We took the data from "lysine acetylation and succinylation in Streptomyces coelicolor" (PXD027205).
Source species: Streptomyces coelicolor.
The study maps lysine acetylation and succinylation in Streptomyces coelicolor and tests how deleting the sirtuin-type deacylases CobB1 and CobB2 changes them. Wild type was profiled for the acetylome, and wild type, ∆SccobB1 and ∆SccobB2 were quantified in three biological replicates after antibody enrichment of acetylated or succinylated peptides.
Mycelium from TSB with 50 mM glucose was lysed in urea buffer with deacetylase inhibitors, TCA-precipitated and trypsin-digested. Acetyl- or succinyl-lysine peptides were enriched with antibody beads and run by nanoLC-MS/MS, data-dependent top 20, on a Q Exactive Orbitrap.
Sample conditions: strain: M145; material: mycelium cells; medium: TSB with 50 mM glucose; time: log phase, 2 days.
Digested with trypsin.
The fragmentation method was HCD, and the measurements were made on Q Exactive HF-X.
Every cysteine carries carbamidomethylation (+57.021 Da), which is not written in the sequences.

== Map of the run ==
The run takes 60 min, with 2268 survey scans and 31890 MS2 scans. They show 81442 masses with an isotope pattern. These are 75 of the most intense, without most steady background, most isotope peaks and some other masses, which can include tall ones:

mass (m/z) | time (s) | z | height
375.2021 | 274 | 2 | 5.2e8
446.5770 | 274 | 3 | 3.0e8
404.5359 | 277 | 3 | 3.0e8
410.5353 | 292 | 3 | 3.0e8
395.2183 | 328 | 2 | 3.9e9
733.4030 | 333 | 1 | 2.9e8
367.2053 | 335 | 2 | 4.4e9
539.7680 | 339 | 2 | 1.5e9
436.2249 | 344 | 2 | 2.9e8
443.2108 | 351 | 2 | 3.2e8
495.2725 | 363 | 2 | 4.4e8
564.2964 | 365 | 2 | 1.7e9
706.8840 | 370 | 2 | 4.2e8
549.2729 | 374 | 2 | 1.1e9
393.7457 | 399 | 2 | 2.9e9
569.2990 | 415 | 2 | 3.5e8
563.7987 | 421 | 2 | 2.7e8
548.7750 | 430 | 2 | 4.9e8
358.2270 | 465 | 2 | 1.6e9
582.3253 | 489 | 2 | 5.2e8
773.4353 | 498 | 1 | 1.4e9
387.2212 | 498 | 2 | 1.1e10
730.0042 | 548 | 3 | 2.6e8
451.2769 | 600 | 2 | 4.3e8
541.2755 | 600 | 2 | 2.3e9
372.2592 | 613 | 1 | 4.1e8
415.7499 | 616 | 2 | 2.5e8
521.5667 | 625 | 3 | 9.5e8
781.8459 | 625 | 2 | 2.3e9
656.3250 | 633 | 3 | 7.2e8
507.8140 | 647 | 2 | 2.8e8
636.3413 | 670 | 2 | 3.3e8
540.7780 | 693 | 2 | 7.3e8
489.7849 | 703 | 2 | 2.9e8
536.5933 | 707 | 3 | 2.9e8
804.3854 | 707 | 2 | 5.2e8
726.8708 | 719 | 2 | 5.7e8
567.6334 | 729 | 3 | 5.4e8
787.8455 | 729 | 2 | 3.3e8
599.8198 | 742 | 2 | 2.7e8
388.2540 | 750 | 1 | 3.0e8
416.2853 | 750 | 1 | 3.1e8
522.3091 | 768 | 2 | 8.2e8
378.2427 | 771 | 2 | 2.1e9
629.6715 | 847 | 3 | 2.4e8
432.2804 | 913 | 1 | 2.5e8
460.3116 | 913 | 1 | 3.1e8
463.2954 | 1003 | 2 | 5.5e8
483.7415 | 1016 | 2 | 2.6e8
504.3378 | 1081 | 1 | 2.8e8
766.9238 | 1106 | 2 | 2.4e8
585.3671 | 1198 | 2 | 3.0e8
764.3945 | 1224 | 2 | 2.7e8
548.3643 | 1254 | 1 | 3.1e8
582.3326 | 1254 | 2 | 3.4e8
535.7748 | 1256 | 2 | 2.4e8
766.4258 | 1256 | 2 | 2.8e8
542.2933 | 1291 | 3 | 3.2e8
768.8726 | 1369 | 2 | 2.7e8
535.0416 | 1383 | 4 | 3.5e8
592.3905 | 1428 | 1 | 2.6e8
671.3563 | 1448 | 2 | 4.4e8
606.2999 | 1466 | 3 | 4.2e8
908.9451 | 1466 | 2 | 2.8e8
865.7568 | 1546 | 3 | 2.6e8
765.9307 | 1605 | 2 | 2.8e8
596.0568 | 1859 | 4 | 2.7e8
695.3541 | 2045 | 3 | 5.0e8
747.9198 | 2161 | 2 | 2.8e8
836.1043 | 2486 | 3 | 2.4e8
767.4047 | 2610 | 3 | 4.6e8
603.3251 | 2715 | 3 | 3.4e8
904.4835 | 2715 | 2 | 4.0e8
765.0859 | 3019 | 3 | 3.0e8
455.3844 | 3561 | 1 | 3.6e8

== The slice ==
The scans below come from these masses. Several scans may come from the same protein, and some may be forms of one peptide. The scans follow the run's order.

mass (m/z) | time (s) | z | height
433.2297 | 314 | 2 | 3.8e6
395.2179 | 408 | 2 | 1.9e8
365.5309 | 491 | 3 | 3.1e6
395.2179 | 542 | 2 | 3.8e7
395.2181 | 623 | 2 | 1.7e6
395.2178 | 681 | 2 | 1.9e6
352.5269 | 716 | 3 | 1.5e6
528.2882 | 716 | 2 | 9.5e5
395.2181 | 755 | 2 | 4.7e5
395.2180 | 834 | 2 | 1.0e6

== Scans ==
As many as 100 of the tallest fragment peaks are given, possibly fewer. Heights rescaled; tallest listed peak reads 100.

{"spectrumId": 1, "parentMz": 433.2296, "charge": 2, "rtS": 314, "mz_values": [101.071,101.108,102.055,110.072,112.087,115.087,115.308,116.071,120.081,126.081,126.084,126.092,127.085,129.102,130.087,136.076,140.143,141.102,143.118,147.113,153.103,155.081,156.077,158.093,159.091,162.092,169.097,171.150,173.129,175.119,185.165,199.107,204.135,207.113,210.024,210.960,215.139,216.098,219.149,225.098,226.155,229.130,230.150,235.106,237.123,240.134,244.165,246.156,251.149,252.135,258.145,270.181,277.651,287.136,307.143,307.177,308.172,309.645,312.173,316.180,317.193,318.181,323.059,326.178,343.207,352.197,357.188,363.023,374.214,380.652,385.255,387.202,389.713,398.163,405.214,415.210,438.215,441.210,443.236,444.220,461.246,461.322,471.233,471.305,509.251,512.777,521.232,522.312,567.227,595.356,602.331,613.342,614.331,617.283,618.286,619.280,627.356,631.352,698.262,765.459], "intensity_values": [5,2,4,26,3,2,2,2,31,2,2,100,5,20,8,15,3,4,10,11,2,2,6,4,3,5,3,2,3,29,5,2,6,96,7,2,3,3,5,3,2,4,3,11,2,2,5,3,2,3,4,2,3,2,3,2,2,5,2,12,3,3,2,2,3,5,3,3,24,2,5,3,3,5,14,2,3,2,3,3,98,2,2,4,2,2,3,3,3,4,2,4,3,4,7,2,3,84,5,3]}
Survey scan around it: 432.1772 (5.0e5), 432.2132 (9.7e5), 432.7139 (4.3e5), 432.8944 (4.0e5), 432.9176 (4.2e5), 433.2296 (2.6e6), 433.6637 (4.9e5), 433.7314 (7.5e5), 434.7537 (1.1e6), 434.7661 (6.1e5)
Suggested sequence: SFK(ac)SGAAR (almost certain, 99%)
Interpreted peaks:
- imm R-NH3, 112.087
- imm F, 120.081
- imm K(ac)-NH3, 126.092
- imm K(ac), 143.118
- y1-NH3, 158.093
- y1, 175.119
- a2, 207.113
- int SGA, 216.098
- y2-NH3, 229.130
- int K(ac)S-CO, 230.150
- b2, 235.106
- int K(ac)S-H2O, 240.134
- y2, 246.156
- int K(ac)S, 258.145
- int SGAA, 287.136
- y6-H2O(2+), 307.177
- y6(2+), 316.180
- y3, 317.193
- int FK(ac), 318.181
- y4-NH3, 357.188
- y4, 374.214
- b3-H2O, 387.202
- y7(2+), 389.713
- b3, 405.214
- y5-H2O, 443.236
- y5-NH3, 444.220
- y5, 461.246
- y6-H2O, 613.342
- y6-NH3, 614.331
- y6, 631.352

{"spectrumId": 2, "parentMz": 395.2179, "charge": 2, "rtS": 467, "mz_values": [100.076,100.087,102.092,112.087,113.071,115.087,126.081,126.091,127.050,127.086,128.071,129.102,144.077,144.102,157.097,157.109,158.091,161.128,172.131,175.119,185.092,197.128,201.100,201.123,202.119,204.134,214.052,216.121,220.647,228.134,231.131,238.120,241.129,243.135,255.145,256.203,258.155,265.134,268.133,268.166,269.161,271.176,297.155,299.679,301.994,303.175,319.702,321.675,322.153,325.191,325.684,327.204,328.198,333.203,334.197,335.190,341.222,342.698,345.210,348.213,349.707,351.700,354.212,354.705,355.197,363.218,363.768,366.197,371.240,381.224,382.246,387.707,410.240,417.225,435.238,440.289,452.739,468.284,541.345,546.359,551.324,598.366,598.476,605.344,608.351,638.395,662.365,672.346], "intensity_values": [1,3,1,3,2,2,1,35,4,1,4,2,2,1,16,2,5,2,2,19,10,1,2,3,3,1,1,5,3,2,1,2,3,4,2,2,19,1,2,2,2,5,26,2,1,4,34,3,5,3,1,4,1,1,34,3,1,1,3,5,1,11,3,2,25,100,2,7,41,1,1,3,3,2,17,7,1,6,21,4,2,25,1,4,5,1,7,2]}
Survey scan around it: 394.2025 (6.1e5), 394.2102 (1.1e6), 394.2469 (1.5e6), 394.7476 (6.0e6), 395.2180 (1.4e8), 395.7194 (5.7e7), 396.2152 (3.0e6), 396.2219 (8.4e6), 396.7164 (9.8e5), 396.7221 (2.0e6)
Suggested sequence: not identified

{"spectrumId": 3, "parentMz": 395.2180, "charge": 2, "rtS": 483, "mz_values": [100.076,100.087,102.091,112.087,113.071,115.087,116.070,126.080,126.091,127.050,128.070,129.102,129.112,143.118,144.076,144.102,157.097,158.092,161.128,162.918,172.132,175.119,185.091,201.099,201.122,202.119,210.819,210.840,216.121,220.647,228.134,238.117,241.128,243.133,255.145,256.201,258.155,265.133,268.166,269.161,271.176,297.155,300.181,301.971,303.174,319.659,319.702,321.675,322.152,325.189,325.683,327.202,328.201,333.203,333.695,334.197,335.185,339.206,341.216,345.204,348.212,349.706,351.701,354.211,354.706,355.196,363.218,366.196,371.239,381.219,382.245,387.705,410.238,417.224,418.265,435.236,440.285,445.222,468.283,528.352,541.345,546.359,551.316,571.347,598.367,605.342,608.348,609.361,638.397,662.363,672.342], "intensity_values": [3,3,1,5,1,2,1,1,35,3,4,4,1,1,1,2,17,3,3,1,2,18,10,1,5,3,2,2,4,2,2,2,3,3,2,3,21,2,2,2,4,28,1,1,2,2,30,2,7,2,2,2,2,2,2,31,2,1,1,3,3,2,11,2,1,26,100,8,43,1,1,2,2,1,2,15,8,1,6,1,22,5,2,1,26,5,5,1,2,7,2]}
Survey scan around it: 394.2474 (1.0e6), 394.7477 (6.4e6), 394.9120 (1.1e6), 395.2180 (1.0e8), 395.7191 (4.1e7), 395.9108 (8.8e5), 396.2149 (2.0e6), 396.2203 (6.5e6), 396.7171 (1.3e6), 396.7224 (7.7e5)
Suggested sequence: none found

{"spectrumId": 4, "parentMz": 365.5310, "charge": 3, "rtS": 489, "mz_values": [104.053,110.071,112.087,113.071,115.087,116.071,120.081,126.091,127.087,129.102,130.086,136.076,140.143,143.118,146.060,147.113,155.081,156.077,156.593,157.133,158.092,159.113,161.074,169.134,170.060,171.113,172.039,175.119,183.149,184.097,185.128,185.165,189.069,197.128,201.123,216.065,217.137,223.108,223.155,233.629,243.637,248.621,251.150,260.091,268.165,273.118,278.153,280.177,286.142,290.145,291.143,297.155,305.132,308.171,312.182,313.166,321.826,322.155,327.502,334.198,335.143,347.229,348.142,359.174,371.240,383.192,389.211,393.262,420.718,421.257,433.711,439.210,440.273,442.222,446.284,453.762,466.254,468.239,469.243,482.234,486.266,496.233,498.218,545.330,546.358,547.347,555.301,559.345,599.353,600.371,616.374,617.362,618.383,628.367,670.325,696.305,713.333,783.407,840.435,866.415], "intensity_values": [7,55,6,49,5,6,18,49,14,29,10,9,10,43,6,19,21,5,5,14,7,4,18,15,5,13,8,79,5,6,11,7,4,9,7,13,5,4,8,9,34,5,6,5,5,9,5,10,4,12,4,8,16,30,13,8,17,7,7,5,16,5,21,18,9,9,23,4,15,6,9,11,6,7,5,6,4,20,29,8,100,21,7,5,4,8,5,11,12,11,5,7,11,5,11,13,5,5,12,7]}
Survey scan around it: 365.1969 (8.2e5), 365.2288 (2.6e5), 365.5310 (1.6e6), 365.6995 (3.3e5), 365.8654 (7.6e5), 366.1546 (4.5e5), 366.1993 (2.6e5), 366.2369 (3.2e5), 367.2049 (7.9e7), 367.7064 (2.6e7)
Suggested sequence: GMK(ac)HIPVDR (almost certain, 99%)
Interpreted peaks:
- imm M, 104.053
- imm H, 110.071
- imm R-NH3, 112.087
- imm K(ac)-NH3, 126.091
- imm K(ac), 143.118
- y1-NH3, 158.092
- a2, 161.074
- y1, 175.119
- b2, 189.069
- y4(2+), 243.637
- b4(2+), 248.621
- y2-NH3, 273.118
- y2, 290.145
- b3, 359.174
- y3, 389.211
- int K(ac)HI, 421.257
- int MK(ac)H, 439.210
- y7(2+), 453.762
- a4, 468.239
- y4-NH3, 469.243
- y4, 486.266
- b4, 496.233
- y5, 599.353

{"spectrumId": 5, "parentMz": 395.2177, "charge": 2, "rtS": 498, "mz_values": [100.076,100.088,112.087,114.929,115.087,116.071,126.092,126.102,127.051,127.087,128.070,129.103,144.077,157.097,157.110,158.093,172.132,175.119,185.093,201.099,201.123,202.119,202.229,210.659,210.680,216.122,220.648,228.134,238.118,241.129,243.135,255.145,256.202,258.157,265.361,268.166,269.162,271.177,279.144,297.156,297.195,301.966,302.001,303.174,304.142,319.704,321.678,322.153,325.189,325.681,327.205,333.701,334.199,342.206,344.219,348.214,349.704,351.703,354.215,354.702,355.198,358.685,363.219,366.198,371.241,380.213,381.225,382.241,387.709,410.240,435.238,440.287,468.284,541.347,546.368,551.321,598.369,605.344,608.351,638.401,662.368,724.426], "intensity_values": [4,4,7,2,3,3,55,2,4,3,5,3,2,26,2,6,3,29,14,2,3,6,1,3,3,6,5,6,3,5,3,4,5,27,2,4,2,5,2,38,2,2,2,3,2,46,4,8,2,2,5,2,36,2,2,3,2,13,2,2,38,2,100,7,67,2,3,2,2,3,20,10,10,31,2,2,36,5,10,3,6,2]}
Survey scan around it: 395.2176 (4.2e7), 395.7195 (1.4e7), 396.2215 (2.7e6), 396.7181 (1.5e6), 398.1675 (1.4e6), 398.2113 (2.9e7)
Suggested sequence: unassigned

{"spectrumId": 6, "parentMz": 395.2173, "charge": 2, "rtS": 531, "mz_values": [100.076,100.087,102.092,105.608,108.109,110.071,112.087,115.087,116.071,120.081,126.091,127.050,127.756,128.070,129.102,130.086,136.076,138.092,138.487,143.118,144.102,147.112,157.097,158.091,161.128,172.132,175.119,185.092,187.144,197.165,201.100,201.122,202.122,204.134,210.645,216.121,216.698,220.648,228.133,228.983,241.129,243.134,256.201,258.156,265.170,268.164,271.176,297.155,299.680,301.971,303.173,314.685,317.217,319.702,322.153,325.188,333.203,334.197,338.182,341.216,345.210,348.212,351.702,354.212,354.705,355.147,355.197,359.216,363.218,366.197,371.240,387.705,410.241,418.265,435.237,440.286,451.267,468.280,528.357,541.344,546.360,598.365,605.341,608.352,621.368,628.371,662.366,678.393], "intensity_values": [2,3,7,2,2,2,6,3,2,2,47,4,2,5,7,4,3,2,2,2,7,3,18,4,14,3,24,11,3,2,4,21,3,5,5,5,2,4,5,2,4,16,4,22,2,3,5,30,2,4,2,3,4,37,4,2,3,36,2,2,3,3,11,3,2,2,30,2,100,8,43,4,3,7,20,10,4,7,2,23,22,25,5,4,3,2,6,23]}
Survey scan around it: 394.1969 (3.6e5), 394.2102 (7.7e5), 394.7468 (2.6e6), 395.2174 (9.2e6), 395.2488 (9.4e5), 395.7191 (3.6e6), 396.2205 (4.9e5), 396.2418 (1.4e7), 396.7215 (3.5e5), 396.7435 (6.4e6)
Suggested sequence: no confident match

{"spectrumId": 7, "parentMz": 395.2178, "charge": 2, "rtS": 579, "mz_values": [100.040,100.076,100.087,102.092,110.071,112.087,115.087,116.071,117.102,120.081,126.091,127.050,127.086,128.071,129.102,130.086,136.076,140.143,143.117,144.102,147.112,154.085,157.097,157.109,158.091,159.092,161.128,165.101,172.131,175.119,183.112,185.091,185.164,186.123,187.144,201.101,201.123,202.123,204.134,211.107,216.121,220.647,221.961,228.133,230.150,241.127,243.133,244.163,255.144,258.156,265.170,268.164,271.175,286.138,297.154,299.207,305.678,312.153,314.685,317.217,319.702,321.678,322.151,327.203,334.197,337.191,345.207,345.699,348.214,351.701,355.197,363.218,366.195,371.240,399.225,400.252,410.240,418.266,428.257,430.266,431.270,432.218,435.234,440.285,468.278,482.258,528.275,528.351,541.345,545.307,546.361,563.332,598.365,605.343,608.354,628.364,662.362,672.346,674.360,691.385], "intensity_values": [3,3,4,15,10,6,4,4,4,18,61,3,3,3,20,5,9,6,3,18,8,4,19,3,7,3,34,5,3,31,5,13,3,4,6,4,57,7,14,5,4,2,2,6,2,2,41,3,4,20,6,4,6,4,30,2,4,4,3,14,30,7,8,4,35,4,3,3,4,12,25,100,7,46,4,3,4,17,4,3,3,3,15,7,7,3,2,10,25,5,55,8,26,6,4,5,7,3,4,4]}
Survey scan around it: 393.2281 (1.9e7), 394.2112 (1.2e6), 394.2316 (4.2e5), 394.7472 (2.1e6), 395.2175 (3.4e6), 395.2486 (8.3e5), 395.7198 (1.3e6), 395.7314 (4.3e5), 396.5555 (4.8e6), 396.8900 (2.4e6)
Suggested sequence: unknown

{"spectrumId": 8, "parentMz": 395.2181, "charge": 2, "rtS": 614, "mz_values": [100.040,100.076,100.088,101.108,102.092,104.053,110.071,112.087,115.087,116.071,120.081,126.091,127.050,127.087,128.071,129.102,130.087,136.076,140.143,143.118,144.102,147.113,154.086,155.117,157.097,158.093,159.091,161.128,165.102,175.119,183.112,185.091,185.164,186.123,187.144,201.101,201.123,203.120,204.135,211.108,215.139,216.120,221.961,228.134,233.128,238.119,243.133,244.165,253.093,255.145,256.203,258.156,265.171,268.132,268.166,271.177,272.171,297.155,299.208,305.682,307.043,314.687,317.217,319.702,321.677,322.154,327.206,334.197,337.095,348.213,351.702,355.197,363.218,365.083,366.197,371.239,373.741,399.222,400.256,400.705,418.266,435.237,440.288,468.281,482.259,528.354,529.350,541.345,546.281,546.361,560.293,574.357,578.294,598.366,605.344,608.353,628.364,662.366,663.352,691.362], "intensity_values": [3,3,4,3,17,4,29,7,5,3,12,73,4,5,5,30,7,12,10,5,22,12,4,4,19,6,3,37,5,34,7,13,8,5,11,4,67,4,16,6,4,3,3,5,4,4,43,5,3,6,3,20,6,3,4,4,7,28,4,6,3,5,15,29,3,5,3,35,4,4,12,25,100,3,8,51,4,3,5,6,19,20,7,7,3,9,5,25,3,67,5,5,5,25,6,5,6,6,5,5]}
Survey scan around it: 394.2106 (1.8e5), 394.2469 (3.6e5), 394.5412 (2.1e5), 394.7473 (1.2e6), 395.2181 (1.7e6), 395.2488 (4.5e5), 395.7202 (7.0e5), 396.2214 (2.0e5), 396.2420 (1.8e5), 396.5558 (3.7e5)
Suggested sequence: unidentified

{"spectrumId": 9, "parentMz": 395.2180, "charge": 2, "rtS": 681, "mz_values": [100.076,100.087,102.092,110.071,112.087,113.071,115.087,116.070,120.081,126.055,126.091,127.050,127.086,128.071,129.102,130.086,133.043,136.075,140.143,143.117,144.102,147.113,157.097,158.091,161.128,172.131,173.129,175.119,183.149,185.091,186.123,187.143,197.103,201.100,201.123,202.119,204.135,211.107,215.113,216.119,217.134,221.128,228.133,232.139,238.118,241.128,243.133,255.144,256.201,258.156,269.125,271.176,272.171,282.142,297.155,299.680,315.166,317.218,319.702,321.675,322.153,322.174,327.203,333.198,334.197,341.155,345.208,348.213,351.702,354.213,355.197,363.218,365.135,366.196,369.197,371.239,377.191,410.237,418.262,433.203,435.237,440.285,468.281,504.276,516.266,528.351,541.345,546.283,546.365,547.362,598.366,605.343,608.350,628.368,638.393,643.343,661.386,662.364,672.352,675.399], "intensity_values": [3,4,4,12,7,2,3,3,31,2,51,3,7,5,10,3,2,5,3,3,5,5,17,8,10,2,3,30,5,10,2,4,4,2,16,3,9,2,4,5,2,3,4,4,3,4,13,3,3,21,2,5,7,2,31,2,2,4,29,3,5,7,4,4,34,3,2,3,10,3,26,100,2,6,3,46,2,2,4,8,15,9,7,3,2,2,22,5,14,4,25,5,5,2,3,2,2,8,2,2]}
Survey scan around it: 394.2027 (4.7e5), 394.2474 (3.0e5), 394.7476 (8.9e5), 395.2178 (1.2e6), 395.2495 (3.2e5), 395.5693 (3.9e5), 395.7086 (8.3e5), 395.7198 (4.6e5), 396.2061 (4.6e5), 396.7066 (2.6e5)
Suggested sequence: no confident match

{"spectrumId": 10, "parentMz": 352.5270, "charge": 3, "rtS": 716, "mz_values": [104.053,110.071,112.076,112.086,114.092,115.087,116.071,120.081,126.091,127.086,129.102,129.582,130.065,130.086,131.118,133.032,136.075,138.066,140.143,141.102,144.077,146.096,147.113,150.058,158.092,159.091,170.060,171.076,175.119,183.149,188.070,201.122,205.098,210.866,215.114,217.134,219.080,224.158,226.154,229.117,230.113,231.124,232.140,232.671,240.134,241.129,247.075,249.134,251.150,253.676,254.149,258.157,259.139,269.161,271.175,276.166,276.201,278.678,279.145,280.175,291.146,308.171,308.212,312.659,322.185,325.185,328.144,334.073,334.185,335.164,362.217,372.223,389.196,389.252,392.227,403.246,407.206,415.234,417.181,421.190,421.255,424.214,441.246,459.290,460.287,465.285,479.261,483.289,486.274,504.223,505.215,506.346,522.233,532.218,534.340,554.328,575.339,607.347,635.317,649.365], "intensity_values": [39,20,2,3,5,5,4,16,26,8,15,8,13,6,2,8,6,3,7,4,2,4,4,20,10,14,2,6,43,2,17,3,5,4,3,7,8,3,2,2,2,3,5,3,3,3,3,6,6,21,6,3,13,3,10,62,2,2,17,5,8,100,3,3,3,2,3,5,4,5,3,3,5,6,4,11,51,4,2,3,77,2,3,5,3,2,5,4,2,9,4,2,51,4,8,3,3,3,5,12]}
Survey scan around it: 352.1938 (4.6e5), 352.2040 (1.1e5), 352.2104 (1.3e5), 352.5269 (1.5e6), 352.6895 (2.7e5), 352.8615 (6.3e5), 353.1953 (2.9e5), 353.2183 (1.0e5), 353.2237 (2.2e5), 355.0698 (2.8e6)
Suggested sequence: K(ac)HLLDMTR (almost certain, 99%)
Interpreted peaks:
- imm M, 104.053
- imm H, 110.071
- imm R-NH3, 112.086
- imm K(ac)-NH3, 126.091
- y2-H2O(2+), 129.582
- y1-NH3, 158.092
- y1, 175.119
- int LD-CO, 201.122
- int DM-CO, 219.080
- int LD, 229.117
- int DM, 247.075
- int HL, 251.150
- y2-H2O, 258.157
- y2-NH3, 259.139
- y2, 276.166
- a2, 280.175
- b2-NH3, 291.146
- b2, 308.171
- b5(2+), 325.185
- y3-H2O, 389.196
- b3-H2O, 403.246
- y3, 407.206
- b3, 421.255
- int HLLD, 479.261
- y4-H2O, 504.223
- a4, 506.346
- y4, 522.233
- b4, 534.340
- y5, 635.317
- b5, 649.365

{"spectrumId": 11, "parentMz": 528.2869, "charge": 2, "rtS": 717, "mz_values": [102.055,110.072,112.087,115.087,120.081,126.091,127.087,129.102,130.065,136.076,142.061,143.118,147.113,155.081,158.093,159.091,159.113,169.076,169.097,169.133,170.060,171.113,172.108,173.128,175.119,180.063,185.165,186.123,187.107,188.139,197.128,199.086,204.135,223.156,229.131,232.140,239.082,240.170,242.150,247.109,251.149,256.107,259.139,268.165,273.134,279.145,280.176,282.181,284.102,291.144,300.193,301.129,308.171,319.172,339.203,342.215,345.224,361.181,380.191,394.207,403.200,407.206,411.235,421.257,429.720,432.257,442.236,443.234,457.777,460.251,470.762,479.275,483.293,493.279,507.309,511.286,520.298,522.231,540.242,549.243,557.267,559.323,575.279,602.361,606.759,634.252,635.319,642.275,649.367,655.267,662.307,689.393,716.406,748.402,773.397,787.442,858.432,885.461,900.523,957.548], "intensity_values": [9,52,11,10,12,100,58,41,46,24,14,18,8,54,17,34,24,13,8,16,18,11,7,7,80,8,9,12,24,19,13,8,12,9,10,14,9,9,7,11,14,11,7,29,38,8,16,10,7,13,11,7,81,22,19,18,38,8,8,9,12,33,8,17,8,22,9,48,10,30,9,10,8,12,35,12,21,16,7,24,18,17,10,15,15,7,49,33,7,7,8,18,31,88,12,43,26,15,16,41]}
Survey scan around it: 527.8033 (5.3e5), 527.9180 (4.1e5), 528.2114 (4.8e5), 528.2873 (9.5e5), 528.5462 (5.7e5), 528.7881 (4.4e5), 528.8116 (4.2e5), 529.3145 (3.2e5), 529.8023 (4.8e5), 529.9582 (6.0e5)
Same neutral mass as scan 10, at another charge and at about the same time. Recurring here: that scan's b2, b3, b5, y1, y3, y4 and y5.
Suggested sequence: K(ac)HLLDMTR (almost certain, 99%)
Interpreted peaks:
- imm H, 110.072
- imm R-NH3, 112.087
- imm K(ac)-NH3, 126.091
- a1, 143.118
- y1-NH3, 158.093
- y1, 175.119
- y2-NH3, 259.139
- a2, 280.176
- b2-NH3, 291.144
- b2, 308.171
- y3, 407.206
- b3, 421.257
- y7(2+), 443.234
- y4, 522.231
- y5, 635.319
- b5, 649.367
- y6, 748.402
- y7, 885.461

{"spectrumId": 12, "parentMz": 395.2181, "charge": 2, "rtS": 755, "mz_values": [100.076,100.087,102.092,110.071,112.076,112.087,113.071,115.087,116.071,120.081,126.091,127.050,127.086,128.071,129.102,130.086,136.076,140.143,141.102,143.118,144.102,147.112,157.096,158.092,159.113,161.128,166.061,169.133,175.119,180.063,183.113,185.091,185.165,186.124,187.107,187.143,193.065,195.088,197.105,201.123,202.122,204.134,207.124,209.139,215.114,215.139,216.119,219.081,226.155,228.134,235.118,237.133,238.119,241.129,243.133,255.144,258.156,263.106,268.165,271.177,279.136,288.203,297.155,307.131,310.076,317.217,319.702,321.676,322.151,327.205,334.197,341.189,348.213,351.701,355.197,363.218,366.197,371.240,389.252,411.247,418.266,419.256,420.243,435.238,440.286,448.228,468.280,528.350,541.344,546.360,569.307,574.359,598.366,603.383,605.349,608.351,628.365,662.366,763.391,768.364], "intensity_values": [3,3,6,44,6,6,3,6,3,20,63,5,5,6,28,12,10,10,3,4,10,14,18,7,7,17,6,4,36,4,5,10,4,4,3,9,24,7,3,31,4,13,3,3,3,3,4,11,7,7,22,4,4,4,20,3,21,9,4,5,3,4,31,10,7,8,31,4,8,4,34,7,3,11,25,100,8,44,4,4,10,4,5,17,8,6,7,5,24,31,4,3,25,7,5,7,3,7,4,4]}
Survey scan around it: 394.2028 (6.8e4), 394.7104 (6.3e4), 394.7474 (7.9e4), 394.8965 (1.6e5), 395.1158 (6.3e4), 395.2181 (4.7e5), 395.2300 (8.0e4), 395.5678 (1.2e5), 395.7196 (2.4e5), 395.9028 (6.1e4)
Suggested sequence: unassigned

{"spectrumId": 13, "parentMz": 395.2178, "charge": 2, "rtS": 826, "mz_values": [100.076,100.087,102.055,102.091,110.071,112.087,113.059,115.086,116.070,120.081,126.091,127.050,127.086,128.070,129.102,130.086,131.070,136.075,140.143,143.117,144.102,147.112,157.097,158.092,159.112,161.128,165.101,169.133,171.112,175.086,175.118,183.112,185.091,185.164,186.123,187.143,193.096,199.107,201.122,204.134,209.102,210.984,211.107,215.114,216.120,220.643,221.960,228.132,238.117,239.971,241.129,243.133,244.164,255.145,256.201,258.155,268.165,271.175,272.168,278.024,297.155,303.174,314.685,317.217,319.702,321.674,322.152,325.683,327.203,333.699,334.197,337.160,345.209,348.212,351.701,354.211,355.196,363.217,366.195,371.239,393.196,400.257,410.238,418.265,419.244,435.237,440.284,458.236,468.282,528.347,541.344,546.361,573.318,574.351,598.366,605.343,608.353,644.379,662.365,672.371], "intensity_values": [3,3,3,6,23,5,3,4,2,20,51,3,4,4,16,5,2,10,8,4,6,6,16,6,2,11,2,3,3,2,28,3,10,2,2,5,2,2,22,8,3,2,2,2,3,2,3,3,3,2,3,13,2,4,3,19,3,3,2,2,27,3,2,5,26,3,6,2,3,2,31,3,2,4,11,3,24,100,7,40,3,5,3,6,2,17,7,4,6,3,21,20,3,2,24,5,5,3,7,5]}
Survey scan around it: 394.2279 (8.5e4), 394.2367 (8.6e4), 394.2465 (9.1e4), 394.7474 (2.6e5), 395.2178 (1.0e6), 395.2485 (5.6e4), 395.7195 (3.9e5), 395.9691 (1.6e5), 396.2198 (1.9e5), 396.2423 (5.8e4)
Suggested sequence: no peptide assigned

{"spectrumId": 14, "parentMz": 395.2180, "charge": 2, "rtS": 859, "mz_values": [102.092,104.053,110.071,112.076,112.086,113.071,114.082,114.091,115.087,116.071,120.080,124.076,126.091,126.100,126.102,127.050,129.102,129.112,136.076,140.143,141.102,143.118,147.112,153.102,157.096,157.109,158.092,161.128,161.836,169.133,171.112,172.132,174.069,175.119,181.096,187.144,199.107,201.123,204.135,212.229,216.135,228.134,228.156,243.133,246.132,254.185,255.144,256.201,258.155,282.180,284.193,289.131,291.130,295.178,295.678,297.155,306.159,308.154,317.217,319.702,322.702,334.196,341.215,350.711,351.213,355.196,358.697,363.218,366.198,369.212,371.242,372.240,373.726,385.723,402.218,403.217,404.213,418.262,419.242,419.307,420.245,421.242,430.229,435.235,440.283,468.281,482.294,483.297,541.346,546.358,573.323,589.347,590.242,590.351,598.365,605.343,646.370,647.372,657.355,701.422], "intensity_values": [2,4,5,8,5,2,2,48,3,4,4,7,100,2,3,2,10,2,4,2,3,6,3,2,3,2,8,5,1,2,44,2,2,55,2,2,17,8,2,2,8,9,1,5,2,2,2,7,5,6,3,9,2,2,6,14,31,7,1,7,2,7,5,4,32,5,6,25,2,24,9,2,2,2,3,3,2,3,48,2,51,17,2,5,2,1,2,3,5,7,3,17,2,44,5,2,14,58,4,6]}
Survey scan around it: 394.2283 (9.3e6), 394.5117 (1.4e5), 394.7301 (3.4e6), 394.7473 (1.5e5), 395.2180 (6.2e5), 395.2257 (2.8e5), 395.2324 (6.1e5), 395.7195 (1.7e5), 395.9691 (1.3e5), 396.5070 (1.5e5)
Suggested sequence: not identified

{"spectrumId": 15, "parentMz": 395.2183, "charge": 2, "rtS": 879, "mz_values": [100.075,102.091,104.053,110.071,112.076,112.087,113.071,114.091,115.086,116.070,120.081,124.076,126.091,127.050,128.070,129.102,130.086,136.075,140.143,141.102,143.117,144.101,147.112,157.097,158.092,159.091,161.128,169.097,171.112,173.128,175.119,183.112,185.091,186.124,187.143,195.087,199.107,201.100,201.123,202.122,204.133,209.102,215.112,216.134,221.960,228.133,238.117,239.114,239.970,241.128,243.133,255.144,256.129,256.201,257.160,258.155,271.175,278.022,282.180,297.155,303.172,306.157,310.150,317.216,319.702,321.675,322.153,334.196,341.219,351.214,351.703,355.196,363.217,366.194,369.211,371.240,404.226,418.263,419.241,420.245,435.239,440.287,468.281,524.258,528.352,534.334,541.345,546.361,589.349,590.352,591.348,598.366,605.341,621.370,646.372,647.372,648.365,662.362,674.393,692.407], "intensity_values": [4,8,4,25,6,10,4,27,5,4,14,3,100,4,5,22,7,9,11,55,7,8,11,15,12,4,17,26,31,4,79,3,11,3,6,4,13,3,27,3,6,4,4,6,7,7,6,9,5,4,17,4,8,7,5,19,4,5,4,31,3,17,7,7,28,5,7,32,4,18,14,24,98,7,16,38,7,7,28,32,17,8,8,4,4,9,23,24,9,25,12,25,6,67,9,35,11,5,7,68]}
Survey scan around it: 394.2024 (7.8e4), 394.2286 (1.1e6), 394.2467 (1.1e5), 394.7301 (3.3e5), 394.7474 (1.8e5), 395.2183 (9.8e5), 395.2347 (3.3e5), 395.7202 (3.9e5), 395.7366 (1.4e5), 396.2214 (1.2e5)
Suggested sequence: not identified

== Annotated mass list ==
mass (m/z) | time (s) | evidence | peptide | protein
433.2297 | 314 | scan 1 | SFK(ac)SGAAR | Acyltransferase (Q9K3R3)
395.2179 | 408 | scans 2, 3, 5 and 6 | unknown | -
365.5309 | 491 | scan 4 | GMK(ac)HIPVDR | Acyltransferase (Q9K3R3)
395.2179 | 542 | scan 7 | unknown | -
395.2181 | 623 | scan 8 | unknown | -
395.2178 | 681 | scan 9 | unknown | -
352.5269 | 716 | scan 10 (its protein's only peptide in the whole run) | K(ac)HLLDMTR | dasR (rests on one peptide)
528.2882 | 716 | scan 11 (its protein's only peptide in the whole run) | K(ac)HLLDMTR | dasR (rests on one peptide)
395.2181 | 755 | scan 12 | unknown | -
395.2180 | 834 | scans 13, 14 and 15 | unknown | -

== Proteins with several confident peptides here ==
- Scans 1 and 4: 2 peptides of Acyltransferase (SCO1085, Q9K3R3). These scans cover residues 84-92 and 128-135 of its 242 residues.